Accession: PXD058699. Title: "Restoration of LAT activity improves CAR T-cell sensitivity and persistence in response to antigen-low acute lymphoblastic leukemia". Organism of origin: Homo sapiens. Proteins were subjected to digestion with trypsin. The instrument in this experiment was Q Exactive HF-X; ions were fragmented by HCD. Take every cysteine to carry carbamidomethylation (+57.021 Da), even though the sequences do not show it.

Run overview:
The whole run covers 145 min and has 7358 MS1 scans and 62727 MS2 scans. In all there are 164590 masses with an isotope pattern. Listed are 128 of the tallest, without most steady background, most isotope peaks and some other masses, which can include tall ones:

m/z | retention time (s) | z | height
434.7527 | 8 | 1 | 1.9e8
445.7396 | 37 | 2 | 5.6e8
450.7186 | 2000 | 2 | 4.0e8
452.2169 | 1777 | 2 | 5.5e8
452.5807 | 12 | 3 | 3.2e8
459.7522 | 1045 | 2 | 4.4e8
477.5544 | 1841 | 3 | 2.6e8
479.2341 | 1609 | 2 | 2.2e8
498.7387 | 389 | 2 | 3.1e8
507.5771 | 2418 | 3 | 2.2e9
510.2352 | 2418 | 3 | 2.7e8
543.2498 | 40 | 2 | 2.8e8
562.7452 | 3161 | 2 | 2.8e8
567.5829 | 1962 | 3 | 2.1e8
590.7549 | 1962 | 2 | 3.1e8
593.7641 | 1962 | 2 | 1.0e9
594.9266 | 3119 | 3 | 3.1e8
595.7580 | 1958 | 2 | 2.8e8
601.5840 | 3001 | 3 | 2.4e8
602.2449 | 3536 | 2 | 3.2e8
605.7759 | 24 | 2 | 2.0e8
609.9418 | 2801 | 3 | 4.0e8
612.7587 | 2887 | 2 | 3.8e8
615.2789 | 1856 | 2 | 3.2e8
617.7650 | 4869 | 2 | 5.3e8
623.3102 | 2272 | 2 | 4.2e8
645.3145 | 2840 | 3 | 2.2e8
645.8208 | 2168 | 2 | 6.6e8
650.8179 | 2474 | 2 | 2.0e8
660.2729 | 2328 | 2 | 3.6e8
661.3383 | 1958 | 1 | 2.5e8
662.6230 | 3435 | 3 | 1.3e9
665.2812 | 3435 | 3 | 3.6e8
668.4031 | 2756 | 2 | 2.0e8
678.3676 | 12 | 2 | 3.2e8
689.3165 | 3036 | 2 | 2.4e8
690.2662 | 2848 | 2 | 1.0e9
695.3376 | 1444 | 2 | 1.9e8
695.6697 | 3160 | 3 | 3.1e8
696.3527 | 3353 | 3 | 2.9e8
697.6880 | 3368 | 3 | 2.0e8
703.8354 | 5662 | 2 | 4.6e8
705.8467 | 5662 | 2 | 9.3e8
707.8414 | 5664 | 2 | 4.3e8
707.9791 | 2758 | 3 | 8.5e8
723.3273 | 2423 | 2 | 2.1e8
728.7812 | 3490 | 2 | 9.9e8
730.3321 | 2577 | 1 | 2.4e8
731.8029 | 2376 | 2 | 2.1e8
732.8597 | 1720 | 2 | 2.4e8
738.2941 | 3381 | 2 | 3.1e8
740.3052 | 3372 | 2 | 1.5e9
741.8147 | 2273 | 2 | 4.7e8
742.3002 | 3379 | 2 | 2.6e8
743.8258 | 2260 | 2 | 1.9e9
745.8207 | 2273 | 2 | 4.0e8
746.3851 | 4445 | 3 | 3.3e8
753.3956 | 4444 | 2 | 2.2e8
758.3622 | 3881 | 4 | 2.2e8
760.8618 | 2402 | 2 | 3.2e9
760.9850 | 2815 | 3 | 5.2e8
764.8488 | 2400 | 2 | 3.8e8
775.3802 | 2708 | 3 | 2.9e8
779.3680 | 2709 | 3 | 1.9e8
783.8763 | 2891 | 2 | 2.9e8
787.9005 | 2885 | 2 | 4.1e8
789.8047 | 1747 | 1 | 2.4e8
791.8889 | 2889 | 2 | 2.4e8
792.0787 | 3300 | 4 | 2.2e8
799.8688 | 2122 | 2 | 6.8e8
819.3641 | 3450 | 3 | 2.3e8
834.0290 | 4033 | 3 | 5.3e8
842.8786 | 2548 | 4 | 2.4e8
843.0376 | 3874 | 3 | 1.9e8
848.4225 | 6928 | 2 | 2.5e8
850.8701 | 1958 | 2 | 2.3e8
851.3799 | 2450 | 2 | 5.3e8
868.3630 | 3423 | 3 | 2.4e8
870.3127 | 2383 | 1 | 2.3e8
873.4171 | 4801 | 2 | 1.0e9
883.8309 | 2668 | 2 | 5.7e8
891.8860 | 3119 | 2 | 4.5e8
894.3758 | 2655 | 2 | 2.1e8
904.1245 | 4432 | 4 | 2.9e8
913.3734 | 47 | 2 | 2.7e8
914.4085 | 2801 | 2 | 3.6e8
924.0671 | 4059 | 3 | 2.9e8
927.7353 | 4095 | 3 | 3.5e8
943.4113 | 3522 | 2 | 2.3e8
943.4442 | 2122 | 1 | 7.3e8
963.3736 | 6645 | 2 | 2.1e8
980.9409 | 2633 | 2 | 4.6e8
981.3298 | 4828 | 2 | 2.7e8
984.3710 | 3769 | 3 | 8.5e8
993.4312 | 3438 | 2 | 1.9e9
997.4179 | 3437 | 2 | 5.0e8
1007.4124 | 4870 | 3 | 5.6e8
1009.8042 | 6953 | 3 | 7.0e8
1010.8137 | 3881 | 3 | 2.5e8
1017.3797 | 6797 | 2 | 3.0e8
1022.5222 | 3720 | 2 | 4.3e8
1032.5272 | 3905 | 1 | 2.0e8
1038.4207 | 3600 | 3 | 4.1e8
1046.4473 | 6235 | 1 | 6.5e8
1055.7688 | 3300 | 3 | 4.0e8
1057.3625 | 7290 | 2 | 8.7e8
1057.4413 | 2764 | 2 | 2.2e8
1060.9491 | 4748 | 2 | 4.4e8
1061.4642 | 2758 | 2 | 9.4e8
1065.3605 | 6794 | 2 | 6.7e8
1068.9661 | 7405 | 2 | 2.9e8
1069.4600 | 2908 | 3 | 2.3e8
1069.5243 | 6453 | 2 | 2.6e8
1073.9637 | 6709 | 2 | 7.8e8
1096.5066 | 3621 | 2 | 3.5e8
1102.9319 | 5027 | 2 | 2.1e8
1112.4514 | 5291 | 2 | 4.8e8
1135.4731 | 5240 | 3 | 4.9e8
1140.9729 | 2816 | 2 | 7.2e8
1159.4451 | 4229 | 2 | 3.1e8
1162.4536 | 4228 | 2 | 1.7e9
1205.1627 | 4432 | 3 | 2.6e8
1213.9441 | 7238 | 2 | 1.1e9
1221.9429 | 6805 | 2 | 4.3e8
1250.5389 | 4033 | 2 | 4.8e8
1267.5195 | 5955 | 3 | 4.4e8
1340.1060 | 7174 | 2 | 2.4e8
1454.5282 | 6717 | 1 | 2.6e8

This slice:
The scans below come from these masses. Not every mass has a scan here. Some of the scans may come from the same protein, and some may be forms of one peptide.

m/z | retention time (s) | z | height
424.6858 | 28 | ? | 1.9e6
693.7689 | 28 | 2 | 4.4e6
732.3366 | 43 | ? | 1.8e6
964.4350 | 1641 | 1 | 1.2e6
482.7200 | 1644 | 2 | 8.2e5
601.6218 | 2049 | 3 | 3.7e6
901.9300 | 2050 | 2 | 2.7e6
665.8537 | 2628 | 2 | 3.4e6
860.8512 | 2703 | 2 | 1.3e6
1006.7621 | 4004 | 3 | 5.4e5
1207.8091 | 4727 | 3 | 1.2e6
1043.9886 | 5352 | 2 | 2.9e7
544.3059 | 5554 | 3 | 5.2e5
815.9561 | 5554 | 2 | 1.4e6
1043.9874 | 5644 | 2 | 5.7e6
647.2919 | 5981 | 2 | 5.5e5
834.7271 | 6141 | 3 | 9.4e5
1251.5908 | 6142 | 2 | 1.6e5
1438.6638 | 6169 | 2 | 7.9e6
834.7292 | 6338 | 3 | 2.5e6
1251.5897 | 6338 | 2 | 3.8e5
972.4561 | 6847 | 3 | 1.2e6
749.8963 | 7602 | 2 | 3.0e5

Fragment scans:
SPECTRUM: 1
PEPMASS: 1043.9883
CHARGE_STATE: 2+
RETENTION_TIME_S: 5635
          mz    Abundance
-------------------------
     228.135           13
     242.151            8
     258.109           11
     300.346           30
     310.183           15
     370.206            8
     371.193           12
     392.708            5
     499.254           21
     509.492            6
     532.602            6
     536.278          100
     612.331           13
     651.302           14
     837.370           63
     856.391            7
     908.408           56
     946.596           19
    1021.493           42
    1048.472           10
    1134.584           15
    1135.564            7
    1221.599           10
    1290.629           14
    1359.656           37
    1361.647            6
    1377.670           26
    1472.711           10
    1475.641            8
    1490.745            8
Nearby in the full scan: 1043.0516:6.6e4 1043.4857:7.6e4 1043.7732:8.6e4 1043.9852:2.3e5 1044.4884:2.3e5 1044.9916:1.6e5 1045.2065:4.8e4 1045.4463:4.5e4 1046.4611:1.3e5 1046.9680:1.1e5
Top hit: AAVQELSS[Phospho]SILAGEDPEER[Label:13C(6)] (confidence 75%); else AAVQELS[Phospho]SSILAGEDPEER[Label:13C(6)] (confidence 15%); else AAVQELSSS[Phospho]ILAGEDPEER[Label:13C(6)] (confidence 10%)
From: Presenilin-1 (PSEN1, P49768)
Marked peaks, taking the likeliest candidate: {"VQ internal": 228.14, "b3": 242.15, "QE internal": 258.11, "y2": 310.18, "b4": 370.21, "QEL internal": 371.19, "b5": 499.25, "y4": 536.28, "b6": 612.33, "y5": 651.30, "y7": 837.37, "y8": 908.41, "y9": 1021.49, "b10-H2O": 1048.47, "y10": 1134.58, "y11": 1221.60, "y12-H3PO4": 1290.63, "y13-H3PO4": 1377.67, "y13": 1475.64, "y14-H3PO4": 1490.75}

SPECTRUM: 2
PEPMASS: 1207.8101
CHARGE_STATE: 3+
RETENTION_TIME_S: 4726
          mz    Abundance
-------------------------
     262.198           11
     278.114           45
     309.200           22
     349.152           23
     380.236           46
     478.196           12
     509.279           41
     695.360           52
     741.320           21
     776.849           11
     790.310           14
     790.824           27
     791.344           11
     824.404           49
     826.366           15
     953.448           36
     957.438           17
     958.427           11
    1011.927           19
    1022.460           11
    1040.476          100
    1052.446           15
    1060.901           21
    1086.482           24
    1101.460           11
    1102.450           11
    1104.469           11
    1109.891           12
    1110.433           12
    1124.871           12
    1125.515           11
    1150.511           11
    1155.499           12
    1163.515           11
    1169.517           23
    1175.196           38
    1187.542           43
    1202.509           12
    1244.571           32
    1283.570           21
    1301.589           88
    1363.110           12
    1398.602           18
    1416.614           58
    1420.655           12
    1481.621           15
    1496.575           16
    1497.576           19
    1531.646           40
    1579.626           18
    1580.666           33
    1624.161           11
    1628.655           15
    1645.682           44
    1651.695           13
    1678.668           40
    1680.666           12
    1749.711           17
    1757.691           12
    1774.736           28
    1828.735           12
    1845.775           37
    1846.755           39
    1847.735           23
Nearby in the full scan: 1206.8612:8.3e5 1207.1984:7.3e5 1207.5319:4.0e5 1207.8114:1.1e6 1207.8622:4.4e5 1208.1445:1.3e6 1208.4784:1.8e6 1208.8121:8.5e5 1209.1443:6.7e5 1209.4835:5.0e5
Top hit: YNAESTER[Label:13C(6)]ES[Phospho]QDT[Phospho]VAENDDGGFSEEWEAQR[Label:13C(6)] (confidence 98%)
From: Presenilin-1 (PSEN1, P49768)
Marked peaks: {"b2": 278.11, "y2": 309.20, "b3": 349.15, "y3": 380.24, "b4": 478.20, "y4": 509.28, "y5": 695.36, "b13-H3PO4++": 790.31, "y6": 824.40, "y7": 953.45, "b8": 957.44, "y8-H2O": 1022.46, "y8": 1040.48, "b9": 1086.48, "b10-H3PO4": 1155.50, "y9": 1187.54, "y10": 1244.57, "b11-H3PO4": 1283.57, "y11": 1301.59, "b12-H3PO4": 1398.60, "y12": 1416.61, "b12": 1496.58, "b12 iso1": 1497.58, "y13": 1531.65, "b13-H3PO4": 1579.63, "y14-NH3": 1628.66, "y14": 1645.68, "b14-H3PO4": 1678.67, "b15-H3PO4": 1749.71, "y15-NH3": 1757.69, "y15": 1774.74, "y16-NH3": 1828.74, "y16": 1845.78}

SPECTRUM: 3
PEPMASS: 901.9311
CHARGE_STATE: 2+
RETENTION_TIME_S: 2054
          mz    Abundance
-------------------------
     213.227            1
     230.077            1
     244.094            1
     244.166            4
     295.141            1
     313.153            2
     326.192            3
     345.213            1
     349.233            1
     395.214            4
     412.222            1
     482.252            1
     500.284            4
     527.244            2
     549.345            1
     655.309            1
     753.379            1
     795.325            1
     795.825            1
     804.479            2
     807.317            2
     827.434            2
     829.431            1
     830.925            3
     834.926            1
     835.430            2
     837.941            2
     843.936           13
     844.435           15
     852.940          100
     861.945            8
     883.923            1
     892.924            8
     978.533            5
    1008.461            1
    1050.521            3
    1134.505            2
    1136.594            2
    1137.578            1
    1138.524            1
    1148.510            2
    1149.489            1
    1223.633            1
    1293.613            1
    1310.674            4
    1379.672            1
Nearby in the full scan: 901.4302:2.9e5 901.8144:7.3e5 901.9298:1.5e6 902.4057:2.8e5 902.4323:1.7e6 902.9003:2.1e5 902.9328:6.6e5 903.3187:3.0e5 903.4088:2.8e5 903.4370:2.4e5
Top hit: R[Label:13C(6)]YS[Phospho]SSGTPSSASPALSR[Label:13C(6)] (confidence 80%)
From: Nuclear factor of activated T-cells, cytoplasmic 4 (NFATC4, Q14934), if the peptide is right
Marked peaks: {"b2": 326.19, "b3-H3PO4": 395.21, "PSSASP internal": 527.24, "y5": 549.35, "b7-H2O": 807.32, "precursor-H3PO4++": 852.94, "precursor-H2O++": 892.92, "y10": 978.53, "y12": 1136.59, "y13": 1223.63, "y14": 1310.67, "y15-H3PO4": 1379.67}

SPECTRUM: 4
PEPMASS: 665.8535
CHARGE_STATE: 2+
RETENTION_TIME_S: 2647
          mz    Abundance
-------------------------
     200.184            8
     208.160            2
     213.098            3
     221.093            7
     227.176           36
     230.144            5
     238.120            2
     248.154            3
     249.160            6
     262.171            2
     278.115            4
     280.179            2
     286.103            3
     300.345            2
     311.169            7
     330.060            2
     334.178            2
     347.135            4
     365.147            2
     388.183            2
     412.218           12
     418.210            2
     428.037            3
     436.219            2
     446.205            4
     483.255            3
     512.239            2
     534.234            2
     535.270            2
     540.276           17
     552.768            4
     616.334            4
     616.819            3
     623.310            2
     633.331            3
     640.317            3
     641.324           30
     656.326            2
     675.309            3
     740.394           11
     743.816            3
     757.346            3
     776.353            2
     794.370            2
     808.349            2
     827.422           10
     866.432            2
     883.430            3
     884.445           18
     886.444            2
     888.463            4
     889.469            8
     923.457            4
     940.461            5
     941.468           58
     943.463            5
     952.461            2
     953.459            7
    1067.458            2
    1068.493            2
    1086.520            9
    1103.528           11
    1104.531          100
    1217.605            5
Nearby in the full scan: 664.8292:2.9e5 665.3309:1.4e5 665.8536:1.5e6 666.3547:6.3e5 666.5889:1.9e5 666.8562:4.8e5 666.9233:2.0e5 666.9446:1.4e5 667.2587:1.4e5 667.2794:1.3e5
Top hit: IIYGGSVTGATCK[Label:2H(4)] (confidence 99%)
From: Triosephosphate isomerase (TPI1, P60174)
Marked peaks: {"YG internal": 221.09, "b2": 227.18, "YGG internal": 278.12, "y2": 311.17, "IYG internal": 334.18, "YGGS internal": 365.15, "y3": 412.22, "y4": 483.26, "y5": 540.28, "y11++": 552.77, "y6-H2O": 623.31, "y6": 641.32, "y7": 740.39, "y8": 827.42, "y9-H2O": 866.43, "y9": 884.45, "y10-H2O": 923.46, "y10": 941.47, "y11-H2O": 1086.52, "y11": 1104.53}

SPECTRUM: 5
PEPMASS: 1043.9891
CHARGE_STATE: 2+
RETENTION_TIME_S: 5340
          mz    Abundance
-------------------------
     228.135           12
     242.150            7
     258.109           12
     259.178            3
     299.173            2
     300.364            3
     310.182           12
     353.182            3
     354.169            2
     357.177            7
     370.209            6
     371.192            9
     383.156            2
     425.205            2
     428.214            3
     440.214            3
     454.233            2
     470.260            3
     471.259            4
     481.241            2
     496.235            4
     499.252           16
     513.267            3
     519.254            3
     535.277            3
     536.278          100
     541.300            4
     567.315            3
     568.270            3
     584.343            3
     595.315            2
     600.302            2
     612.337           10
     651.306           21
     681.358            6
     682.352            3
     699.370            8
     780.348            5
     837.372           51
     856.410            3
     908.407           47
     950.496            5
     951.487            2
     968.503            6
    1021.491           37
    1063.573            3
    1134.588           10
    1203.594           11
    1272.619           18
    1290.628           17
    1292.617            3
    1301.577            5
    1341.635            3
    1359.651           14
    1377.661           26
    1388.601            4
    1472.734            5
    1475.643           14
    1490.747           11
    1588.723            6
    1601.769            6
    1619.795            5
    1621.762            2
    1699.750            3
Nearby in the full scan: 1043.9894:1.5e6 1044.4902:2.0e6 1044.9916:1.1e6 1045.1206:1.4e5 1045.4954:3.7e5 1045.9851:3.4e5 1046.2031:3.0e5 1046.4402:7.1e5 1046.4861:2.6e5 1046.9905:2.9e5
Top hit: AAVQELSSS[Phospho]ILAGEDPEER[Label:13C(6)] (confidence 98%)
From: Presenilin-1 (PSEN1, P49768)
Marked peaks: {"VQ internal": 228.14, "b3": 242.15, "QE internal": 258.11, "AVQ internal": 299.17, "y2": 310.18, "b4-NH3": 353.18, "VQE internal": 357.18, "b4": 370.21, "QEL internal": 371.19, "AVQE internal": 428.21, "VQEL internal": 470.26, "a5": 471.26, "b5-H2O": 481.24, "b5": 499.25, "y4-NH3": 519.25, "y4": 536.28, "a6": 584.34, "b6-NH3": 595.32, "b6": 612.34, "y5": 651.31, "b7-H2O": 681.36, "b7": 699.37, "y6": 780.35, "y7": 837.37, "y8": 908.41, "b10-H3PO4": 968.50, "y9": 1021.49, "y11-H3PO4": 1203.59, "y12-H3PO4": 1290.63, "y11": 1301.58, "y13-H3PO4": 1377.66, "y12": 1388.60, "y13": 1475.64, "y14-H3PO4": 1490.75, "y14": 1588.72, "y15-H3PO4": 1619.80, "y15-H2O": 1699.75}

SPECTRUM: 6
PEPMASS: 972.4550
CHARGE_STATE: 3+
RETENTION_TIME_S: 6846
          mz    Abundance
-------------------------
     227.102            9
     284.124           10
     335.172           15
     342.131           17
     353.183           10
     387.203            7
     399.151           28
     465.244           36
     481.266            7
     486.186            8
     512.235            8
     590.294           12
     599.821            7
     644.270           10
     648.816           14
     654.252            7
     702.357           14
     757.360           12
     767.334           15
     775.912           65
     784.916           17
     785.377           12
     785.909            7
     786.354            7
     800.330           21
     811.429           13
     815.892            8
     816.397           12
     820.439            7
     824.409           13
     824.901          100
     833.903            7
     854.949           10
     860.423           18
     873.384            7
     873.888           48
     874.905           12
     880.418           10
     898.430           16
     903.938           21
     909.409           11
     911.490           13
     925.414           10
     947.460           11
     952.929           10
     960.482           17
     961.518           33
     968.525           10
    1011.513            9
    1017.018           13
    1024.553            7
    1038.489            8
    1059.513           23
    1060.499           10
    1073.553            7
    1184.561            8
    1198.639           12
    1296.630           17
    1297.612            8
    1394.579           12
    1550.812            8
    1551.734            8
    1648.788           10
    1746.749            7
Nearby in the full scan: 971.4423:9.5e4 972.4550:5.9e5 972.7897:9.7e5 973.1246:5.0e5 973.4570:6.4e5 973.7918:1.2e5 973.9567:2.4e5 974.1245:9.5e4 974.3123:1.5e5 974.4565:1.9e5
Top hit: GPEDSWLLLSAPGPTPAS[Phospho]PR[Label:13C(6)]PAS[Phospho]PCGK[Label:2H(4)] (confidence 99%)
From: Nuclear factor of activated T-cells, cytoplasmic 4 (NFATC4, Q14934)
Marked peaks: {"PE internal": 227.10, "b3": 284.12, "PED internal": 342.13, "PGPT internal": 353.18, "SWL internal": 387.20, "b4": 399.15, "y4": 465.24, "y9-H3PO4++": 481.27, "b5": 486.19, "y12-H3PO4++": 648.82, "b6-H2O": 654.25, "y7-H3PO4": 702.36, "b7-H2O": 767.33, "y7": 800.33, "y16-H3PO4++": 824.90, "y17-H3PO4++": 860.42, "y16++": 873.89, "b8-H2O": 880.42, "b8": 898.43, "y18-H3PO4++": 903.94, "y17++": 909.41, "y18++": 952.93, "y19-H3PO4++": 960.48, "y9-H3PO4": 961.52, "b9": 1011.51, "y20-H3PO4++": 1017.02, "y9": 1059.51, "y21-H3PO4++": 1073.55, "y12-H3PO4": 1296.63, "y12": 1394.58, "y15-H3PO4": 1551.73, "y16-H3PO4": 1648.79, "y16": 1746.75}

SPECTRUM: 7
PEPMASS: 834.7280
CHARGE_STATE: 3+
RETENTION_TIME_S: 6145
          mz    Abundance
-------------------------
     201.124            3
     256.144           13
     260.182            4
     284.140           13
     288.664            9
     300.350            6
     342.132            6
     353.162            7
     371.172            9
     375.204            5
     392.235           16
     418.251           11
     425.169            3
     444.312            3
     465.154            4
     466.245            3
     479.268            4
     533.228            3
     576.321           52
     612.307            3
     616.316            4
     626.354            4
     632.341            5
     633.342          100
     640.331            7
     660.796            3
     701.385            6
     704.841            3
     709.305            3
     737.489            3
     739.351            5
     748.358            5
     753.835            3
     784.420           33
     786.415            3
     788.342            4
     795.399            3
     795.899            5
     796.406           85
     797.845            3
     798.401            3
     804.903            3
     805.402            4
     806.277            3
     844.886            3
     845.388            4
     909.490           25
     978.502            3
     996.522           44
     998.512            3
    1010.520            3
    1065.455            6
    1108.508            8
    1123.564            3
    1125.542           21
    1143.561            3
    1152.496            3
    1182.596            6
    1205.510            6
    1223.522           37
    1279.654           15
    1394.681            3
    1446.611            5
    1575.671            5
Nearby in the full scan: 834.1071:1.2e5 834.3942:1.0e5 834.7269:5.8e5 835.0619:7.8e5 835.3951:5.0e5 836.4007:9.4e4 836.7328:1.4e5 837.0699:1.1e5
Top hit: ASPR[Label:13C(6)]PWT[Phospho]PEDPWSLYGPSPGGR[Label:13C(6)] (confidence 99%)
From: Nuclear factor of activated T-cells, cytoplasmic 4 (NFATC4, Q14934)
Marked peaks: {"SL internal": 201.12, "PW-CO internal": 256.14, "PR[Label:13C(6)] internal": 260.18, "PW internal": 284.14, "y6++": 288.66, "PED internal": 342.13, "PWS-H2O internal": 353.16, "PWS internal": 371.17, "y4": 392.24, "b4": 418.25, "PWT[Phospho] internal": 465.15, "y5": 479.27, "y6": 576.32, "y7-NH3": 616.32, "y7": 633.34, "y12++": 640.33, "b11++": 660.80, "b6": 701.39, "b12-H3PO4++": 704.84, "b13-H3PO4++": 748.36, "b12++": 753.84, "b7-H3PO4": 784.42, "b13-H2O++": 788.34, "y8": 796.41, "b14-H3PO4++": 804.90, "b14-H3PO4++ iso1": 805.40, "PWT[Phospho]PED internal": 806.28, "b14-H2O++": 844.89, "b14-H2O++ iso1": 845.39, "y9": 909.49, "y10-H2O": 978.50, "y10": 996.52, "b9-H3PO4": 1010.52, "y20-H3PO4++": 1123.56, "b10-H3PO4": 1125.54, "y11": 1182.60, "b10-H2O": 1205.51, "b10": 1223.52, "y12": 1279.65, "y13": 1394.68, "b13-H2O": 1575.67}

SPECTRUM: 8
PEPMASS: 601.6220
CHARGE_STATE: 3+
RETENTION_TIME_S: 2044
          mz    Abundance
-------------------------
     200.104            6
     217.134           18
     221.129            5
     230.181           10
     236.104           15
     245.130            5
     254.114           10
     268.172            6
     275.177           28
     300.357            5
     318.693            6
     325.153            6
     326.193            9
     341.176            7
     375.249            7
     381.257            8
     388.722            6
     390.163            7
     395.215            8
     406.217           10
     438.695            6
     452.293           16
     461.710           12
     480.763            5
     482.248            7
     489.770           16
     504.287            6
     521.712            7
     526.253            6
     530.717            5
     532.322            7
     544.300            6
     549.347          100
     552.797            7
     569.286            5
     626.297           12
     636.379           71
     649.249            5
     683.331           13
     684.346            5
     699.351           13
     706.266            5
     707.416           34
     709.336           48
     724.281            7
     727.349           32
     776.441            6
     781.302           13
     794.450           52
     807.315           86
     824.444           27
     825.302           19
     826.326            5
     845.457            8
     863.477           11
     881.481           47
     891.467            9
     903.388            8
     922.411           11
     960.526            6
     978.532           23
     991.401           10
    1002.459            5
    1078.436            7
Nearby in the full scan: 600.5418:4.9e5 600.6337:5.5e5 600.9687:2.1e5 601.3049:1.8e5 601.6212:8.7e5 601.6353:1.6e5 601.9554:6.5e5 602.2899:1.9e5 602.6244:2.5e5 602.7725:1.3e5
Top hit: R[Label:13C(6)]YS[Phospho]SSGTPSSASPALSR[Label:13C(6)] (confidence 70%); else R[Label:13C(6)]YSS[Phospho]SGTPSSASPALSR[Label:13C(6)] (confidence 20%); else R[Label:13C(6)]YSSS[Phospho]GTPSSASPALSR[Label:13C(6)] (confidence 5%)
From: Nuclear factor of activated T-cells, cytoplasmic 4 (NFATC4, Q14934)
Marked peaks, taking the likeliest candidate: {"y2": 268.17, "y5++": 275.18, "y6++": 318.69, "b2": 326.19, "y3": 381.26, "y8-H2O++": 388.72, "b3-H3PO4": 395.22, "y4": 452.29, "y10-H2O++": 480.76, "b4-H3PO4": 482.25, "y10++": 489.77, "y5-NH3": 532.32, "y5": 549.35, "b6-H3PO4": 626.30, "y6": 636.38, "b5-H2O": 649.25, "b6-H2O": 706.27, "y7": 707.42, "b6": 724.28, "b7-H3PO4": 727.35, "y8-H2O": 776.44, "y8": 794.45, "b7-H2O": 807.32, "y9-H2O": 863.48, "y9": 881.48, "y10-H2O": 960.53, "y10": 978.53, "b9-H2O": 991.40, "b10-H2O": 1078.44}

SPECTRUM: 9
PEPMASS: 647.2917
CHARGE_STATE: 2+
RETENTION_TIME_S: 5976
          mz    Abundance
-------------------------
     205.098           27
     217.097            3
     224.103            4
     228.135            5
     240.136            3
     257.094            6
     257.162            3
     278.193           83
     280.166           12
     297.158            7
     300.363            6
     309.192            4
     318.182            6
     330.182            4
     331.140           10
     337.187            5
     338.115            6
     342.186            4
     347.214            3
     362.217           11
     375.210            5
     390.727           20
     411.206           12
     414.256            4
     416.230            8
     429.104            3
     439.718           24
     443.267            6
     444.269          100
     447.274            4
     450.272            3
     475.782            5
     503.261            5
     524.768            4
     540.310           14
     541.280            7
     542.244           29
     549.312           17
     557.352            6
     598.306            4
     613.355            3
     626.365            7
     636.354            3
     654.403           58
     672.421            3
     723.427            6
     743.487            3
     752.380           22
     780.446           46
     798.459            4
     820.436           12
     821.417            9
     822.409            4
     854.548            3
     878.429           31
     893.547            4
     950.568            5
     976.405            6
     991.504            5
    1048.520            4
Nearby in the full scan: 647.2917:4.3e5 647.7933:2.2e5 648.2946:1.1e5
Top hit: FGLGS[Phospho]PLPS[Phospho]PR[Label:13C(6)] (confidence 99%)
From: Nuclear factor of activated T-cells, cytoplasmic 4 (NFATC4, Q14934)
Marked peaks: {"b2": 205.10, "GLG internal": 228.14, "y2": 278.19, "b3": 318.18, "LGS[Phospho] internal": 338.12, "y3-H3PO4": 347.21, "y7-H3PO4++": 411.21, "y8-H3PO4++": 439.72, "y4-H3PO4": 444.27, "y10-H3PO4++": 524.77, "b6-H3PO4": 541.28, "y4": 542.24, "y5-H3PO4": 557.35, "precursor-H3PO4++": 598.31, "y6-H3PO4": 654.40, "y6": 752.38, "y8-H3PO4": 878.43, "y8": 976.41, "y9-H3PO4": 991.50, "y10-H3PO4": 1048.52}

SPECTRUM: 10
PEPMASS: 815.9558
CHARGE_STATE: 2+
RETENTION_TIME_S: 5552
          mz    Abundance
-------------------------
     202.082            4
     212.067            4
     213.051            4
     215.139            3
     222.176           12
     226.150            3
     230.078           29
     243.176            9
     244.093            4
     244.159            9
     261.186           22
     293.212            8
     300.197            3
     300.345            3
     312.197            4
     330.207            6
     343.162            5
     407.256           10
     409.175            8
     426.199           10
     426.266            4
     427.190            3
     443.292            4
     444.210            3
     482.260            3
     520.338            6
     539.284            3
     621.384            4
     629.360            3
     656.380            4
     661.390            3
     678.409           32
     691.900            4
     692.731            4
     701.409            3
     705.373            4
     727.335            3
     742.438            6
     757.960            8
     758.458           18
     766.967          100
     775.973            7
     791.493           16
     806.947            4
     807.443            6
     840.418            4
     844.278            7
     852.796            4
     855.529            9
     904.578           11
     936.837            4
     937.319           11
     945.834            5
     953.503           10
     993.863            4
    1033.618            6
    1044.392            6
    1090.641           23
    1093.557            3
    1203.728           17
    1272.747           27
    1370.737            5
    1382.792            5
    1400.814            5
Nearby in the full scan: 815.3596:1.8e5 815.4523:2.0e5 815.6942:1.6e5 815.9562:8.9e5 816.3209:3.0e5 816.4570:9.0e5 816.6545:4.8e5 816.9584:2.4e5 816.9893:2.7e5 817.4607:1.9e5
Top hit: K[Label:2H(4)]QS[Phospho]LGELIGTLNAAK[Label:2H(4)] (confidence 99%)
From: Triosephosphate isomerase (TPI1, P60174)
Marked peaks: {"TL internal": 215.14, "y2": 222.18, "b2-H2O": 243.18, "b2-NH3": 244.16, "b2": 261.19, "y3": 293.21, "b3-H3PO4": 330.21, "y4": 407.26, "b4-H3PO4": 443.29, "y5": 520.34, "y6": 621.38, "b6-H3PO4": 629.36, "b13-H3PO4++": 656.38, "y7": 678.41, "b14-H3PO4++": 691.90, "b13++": 705.37, "b6": 727.34, "b7-H3PO4": 742.44, "precursor-H3PO4++": 766.97, "y8": 791.49, "precursor-H2O++": 806.95, "precursor-NH3++": 807.44, "b7": 840.42, "b8-H3PO4": 855.53, "y9": 904.58, "b8": 953.50, "y10": 1033.62, "y11": 1090.64, "b10-H2O": 1093.56, "y12": 1203.73, "y13-H3PO4": 1272.75, "y13": 1370.74, "b14-H3PO4": 1382.79, "y14-H3PO4": 1400.81}

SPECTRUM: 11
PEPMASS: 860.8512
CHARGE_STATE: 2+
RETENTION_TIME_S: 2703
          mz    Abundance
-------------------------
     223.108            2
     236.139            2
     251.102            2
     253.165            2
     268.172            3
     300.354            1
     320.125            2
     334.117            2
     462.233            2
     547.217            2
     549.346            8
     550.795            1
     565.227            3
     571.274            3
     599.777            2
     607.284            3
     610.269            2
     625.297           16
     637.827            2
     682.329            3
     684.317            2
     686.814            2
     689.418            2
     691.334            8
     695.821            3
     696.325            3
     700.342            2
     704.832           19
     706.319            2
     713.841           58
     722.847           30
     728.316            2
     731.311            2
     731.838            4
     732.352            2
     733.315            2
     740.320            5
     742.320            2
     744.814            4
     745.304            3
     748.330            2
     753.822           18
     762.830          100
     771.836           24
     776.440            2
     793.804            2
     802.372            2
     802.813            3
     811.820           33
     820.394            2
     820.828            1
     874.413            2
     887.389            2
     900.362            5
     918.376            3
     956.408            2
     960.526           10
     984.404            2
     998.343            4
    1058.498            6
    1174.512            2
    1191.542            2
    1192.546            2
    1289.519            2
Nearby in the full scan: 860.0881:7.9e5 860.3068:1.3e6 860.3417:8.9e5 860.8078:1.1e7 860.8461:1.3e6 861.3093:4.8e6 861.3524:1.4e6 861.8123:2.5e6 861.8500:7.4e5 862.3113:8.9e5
Top hit: YSSSGT[Phospho]PSSAS[Phospho]PALSR[Label:13C(6)] (confidence 65%); else YSSSGT[Phospho]PSS[Phospho]ASPALSR[Label:13C(6)] (confidence 10%); else YSS[Phospho]SGTPSSAS[Phospho]PALSR[Label:13C(6)] (confidence 5%)
From: Nuclear factor of activated T-cells, cytoplasmic 4 (NFATC4, Q14934)
Marked peaks, taking the likeliest candidate: {"a2": 223.11, "b2": 251.10, "y2": 268.17, "b3-H2O": 320.13, "y5": 549.35, "b6-H3PO4": 565.23, "y11-H3PO4++": 571.27, "y12-H3PO4++": 599.78, "y14-H3PO4++": 686.81, "y8-H3PO4": 776.44, "y8": 874.41, "y10-H3PO4": 960.53, "y10": 1058.50}

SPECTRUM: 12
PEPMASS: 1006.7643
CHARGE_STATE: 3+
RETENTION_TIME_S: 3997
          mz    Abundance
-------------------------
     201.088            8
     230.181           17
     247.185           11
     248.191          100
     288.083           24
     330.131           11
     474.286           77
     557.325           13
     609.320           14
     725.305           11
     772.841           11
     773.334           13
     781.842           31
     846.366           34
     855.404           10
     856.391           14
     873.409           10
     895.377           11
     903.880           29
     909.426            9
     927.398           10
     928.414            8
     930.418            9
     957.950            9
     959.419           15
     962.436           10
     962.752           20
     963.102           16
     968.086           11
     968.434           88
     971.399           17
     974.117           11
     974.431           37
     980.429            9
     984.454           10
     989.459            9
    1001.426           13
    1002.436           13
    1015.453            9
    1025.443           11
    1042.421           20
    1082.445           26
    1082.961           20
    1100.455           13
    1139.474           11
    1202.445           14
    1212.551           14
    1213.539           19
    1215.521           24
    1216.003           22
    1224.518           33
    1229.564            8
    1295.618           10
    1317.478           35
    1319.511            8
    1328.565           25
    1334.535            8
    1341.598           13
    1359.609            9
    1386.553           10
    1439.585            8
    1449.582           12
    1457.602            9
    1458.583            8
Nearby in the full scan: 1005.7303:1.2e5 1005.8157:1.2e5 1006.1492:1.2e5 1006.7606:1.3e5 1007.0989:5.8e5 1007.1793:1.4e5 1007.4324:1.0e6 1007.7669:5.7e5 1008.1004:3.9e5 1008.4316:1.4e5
Top hit: NGDFSENR[Label:13C(6)]DCDK[Label:2H(4)]LEDLEDNST[Phospho]PEPK[Label:2H(4)] (confidence 80%); else NGDFSENR[Label:13C(6)]DCDK[Label:2H(4)]LEDLEDNS[Phospho]TPEPK[Label:2H(4)] (confidence 10%)
From: Vasculin-like protein 1 (GPBP1L1, Q9HC44)
Marked peaks, taking the likeliest candidate: {"y2-H2O": 230.18, "y2": 248.19, "y4": 474.29, "y5-H3PO4": 557.33, "y6-NH3": 725.31, "b13-NH3++": 772.84, "y7": 856.39, "y8-H3PO4": 873.41, "y15++": 909.43, "y8": 971.40, "precursor-H3PO4+++": 974.12, "y16-H2O++": 980.43, "y16++": 989.46, "b17-H2O++": 1015.45, "y9-H2O": 1082.45, "y9": 1100.46, "y10": 1213.54, "y11": 1328.57, "y12-H3PO4": 1359.61, "y12-H2O": 1439.59, "y12": 1457.60}

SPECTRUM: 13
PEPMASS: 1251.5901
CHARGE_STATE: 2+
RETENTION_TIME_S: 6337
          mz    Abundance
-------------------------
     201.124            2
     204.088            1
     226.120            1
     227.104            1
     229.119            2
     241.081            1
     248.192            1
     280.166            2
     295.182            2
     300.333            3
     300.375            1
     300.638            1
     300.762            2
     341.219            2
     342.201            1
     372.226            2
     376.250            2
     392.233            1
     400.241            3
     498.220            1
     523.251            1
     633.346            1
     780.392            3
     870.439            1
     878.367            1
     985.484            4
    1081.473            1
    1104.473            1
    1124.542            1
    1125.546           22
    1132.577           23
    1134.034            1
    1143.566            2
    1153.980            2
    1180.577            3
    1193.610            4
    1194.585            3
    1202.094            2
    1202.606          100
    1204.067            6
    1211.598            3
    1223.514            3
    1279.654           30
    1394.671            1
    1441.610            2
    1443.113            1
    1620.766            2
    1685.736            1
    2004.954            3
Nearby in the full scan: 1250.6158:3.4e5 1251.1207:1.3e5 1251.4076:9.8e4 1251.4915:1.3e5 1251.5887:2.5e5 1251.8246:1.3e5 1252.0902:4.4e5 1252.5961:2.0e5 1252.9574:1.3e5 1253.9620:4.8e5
Same neutral mass as scan 7, in a different charge state, but 3 min later. A modification may sit on another residue here, which would move the fragments between the two sites. The peaks in common include scan 7's b10, y4, y7, y12 and y13.
Top hit: AS[Phospho]PR[Label:13C(6)]PWTPEDPWSLYGPSPGGR[Label:13C(6)] (confidence 90%)
From: Nuclear factor of activated T-cells, cytoplasmic 4 (NFATC4, Q14934)
Marked peaks: {"SL internal": 201.12, "PE internal": 227.10, "y3": 295.18, "y4": 392.23, "b4-H3PO4": 400.24, "b4": 498.22, "y7": 633.35, "b10-H3PO4": 1125.55, "y20++": 1132.58, "precursor-H3PO4++": 1202.61, "b10": 1223.51, "y12": 1279.65, "y13": 1394.67, "y15": 1620.77, "y18": 2004.95}

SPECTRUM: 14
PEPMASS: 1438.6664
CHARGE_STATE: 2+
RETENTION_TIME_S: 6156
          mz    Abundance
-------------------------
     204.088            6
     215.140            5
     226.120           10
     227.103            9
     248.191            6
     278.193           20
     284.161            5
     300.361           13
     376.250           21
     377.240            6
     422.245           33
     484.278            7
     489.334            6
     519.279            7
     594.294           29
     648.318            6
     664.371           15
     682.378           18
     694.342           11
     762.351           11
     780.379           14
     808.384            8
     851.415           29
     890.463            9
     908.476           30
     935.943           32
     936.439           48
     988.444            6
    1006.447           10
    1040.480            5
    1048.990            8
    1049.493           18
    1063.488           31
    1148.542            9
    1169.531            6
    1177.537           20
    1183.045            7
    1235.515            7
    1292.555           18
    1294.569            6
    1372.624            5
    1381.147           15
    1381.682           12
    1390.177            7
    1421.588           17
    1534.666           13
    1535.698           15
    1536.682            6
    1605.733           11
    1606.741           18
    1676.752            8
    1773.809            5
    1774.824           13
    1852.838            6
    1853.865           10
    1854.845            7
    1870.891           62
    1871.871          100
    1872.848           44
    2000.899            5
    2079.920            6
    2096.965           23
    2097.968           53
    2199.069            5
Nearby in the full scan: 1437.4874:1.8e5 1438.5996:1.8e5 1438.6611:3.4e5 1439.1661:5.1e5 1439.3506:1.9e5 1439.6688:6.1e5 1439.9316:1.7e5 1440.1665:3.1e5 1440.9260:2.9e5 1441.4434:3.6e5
Top hit: ITSIS[Phospho]PTPEPPAALEDNPDAWGDGSPR[Label:13C(6)] (confidence 70%); else ITSISPT[Phospho]PEPPAALEDNPDAWGDGSPR[Label:13C(6)] (confidence 20%); else ITS[Phospho]ISPTPEPPAALEDNPDAWGDGSPR[Label:13C(6)] (confidence 10%)
From: Nuclear factor of activated T-cells, cytoplasmic 4 (NFATC4, Q14934)
Marked peaks, taking the likeliest candidate: {"b2": 215.14, "PE internal": 227.10, "y2": 278.19, "b3-H2O": 284.16, "y4": 422.25, "b5-H3PO4": 484.28, "y6": 594.29, "b7-H3PO4": 682.38, "b7-H2O": 762.35, "y7": 780.38, "y8": 851.42, "b9-H3PO4": 908.48, "y18++": 935.94, "y18++ iso1": 936.44, "b9-H2O": 988.44, "b9": 1006.45, "y20-NH3++": 1040.48, "y20++": 1048.99, "y20++ iso1": 1049.49, "y10": 1063.49, "y11": 1177.54, "y12": 1292.56, "y13": 1421.59, "y14": 1534.67, "y15": 1605.73, "y15 iso1": 1606.74, "y16": 1676.75, "y17": 1773.81, "y18-H2O": 1852.84, "y18-NH3": 1853.87, "y18": 1870.89, "b20-NH3": 2079.92, "b20": 2096.97, "b20 iso1": 2097.97}

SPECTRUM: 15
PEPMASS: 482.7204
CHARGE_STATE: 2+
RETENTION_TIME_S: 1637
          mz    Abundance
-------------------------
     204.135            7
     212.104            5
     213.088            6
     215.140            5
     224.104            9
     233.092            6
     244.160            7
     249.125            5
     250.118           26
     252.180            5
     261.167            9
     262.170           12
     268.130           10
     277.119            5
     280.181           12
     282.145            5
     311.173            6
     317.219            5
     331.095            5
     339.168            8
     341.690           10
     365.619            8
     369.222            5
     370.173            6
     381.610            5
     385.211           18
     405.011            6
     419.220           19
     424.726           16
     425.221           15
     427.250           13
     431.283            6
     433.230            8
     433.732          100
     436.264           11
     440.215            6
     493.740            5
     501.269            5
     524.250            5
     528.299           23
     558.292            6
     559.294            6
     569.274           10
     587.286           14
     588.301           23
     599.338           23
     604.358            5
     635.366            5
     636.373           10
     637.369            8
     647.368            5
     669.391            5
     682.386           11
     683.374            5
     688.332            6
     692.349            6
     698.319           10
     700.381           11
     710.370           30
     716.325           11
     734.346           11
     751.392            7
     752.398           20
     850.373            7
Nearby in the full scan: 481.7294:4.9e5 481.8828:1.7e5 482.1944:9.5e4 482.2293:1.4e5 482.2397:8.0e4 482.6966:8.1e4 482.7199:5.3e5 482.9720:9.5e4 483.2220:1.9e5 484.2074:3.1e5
Top hit: S[Phospho]PTATFEK[Label:2H(4)] (confidence 98%)
From: Vasculin-like protein 1 (GPBP1L1, Q9HC44)
Marked peaks: {"y2-H2O": 262.17, "b3-H3PO4": 268.13, "y2": 280.18, "b4-H3PO4": 339.17, "y6-H2O++": 341.69, "y3": 427.25, "precursor-H3PO4++": 433.73, "b5-H3PO4": 440.22, "y4": 528.30, "b6-H3PO4": 587.29, "y5": 599.34, "y6": 700.38, "b7-H3PO4": 716.33}

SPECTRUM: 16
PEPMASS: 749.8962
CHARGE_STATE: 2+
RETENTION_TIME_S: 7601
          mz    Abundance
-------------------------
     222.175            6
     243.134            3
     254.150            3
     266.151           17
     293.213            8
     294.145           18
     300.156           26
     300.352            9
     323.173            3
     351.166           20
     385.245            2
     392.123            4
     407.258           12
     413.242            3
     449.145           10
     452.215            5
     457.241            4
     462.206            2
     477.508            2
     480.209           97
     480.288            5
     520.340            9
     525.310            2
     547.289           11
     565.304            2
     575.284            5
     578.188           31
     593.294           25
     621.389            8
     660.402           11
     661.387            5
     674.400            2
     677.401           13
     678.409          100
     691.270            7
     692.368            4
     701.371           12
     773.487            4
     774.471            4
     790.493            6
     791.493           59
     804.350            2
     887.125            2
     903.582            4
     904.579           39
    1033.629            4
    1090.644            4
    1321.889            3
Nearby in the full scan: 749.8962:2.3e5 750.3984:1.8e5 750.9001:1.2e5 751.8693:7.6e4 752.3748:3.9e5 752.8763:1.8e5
Against scan 10, the neutral mass is about 132.12 Da lighter. The peaks in common include scan 10's y4, y5, y6, y7, y8, y9, y10 and y11.
Top hit: QS[Phospho]LGELIGTLNAAK[Label:2H(4)] (confidence 99%)
From: Triosephosphate isomerase (TPI1, P60174)
Marked peaks: {"y2": 222.18, "EL internal": 243.13, "y3": 293.21, "LGE internal": 300.16, "LIGT internal": 385.25, "b3-NH3": 392.12, "y4": 407.26, "LGEL internal": 413.24, "b4-NH3": 449.15, "y5": 520.34, "b5-NH3": 578.19, "y6": 621.39, "y7-H2O": 660.40, "y7-NH3": 661.39, "y7": 678.41, "b6-NH3": 691.27, "y8-H2O": 773.49, "y8-NH3": 774.47, "y8": 791.49, "b7-NH3": 804.35, "y9": 904.58, "y10": 1033.63, "y11": 1090.64}

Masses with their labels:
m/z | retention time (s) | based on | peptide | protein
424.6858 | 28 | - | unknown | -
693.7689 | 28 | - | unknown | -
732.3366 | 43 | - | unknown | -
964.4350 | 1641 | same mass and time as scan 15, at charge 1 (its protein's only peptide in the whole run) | S[Phospho]PTATFEK[Label:2H(4)] | GPBP1L1 (rests on one peptide)
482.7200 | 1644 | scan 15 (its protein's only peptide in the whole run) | S[Phospho]PTATFEK[Label:2H(4)] | GPBP1L1 (rests on one peptide)
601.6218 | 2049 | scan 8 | R[Label:13C(6)]YS[Phospho]SSGTPSSASPALSR[Label:13C(6)] (site uncertain) | NFATC4
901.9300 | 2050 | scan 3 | R[Label:13C(6)]YS[Phospho]SSGTPSSASPALSR[Label:13C(6)] (uncertain) | NFATC4, if the peptide is right
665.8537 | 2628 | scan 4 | IIYGGSVTGATCK[Label:2H(4)] | TPI1
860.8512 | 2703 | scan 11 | YSSSGT[Phospho]PSSAS[Phospho]PALSR[Label:13C(6)] (site uncertain) | NFATC4
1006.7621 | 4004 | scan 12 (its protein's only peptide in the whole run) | NGDFSENR[Label:13C(6)]DCDK[Label:2H(4)]LEDLEDNST[Phospho]PEPK[Label:2H(4)] (site uncertain) | GPBP1L1 (rests on one peptide)
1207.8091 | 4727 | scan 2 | YNAESTER[Label:13C(6)]ES[Phospho]QDT[Phospho]VAENDDGGFSEEWEAQR[Label:13C(6)] | PSEN1
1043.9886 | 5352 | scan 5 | AAVQELSSS[Phospho]ILAGEDPEER[Label:13C(6)] | PSEN1
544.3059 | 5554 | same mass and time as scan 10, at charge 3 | K[Label:2H(4)]QS[Phospho]LGELIGTLNAAK[Label:2H(4)] | TPI1
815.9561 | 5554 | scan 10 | K[Label:2H(4)]QS[Phospho]LGELIGTLNAAK[Label:2H(4)] | TPI1
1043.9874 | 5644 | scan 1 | AAVQELSS[Phospho]SILAGEDPEER[Label:13C(6)] (site uncertain) | PSEN1
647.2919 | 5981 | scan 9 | FGLGS[Phospho]PLPS[Phospho]PR[Label:13C(6)] | NFATC4
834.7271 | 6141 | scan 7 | ASPR[Label:13C(6)]PWT[Phospho]PEDPWSLYGPSPGGR[Label:13C(6)] | NFATC4
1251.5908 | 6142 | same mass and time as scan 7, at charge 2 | ASPR[Label:13C(6)]PWT[Phospho]PEDPWSLYGPSPGGR[Label:13C(6)] | NFATC4
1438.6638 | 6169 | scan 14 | ITSIS[Phospho]PTPEPPAALEDNPDAWGDGSPR[Label:13C(6)] (site uncertain) | NFATC4
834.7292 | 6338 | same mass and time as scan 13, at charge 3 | AS[Phospho]PR[Label:13C(6)]PWTPEDPWSLYGPSPGGR[Label:13C(6)] | NFATC4
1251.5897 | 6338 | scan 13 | AS[Phospho]PR[Label:13C(6)]PWTPEDPWSLYGPSPGGR[Label:13C(6)] | NFATC4
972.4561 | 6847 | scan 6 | GPEDSWLLLSAPGPTPAS[Phospho]PR[Label:13C(6)]PAS[Phospho]PCGK[Label:2H(4)] | NFATC4
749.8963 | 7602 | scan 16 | QS[Phospho]LGELIGTLNAAK[Label:2H(4)] | TPI1

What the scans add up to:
- Scans 1, 2 and 5: 2 peptides of Presenilin-1 (PSEN1, P49768). These scans cover residues 315-344 and 359-377 of its 467 residues.
- Scans 4, 10 and 16: 3 peptides of Triosephosphate isomerase (TPI1, P60174). These scans cover residues 19-33 and 207-219 of its 249 residues.
- Scans 6, 7, 8, 9, 11, 13 and 14: 6 peptides of Nuclear factor of activated T-cells, cytoplasmic 4 (NFATC4, Q14934). These scans cover residues 118-144, 209-268 and 270-286 of its 902 residues. Scan 3 may belong here too.
- Scans 12 and 15: 2 peptides of Vasculin-like protein 1 (GPBP1L1, Q9HC44). These scans cover residues 21-28 and 334-358 of its 474 residues.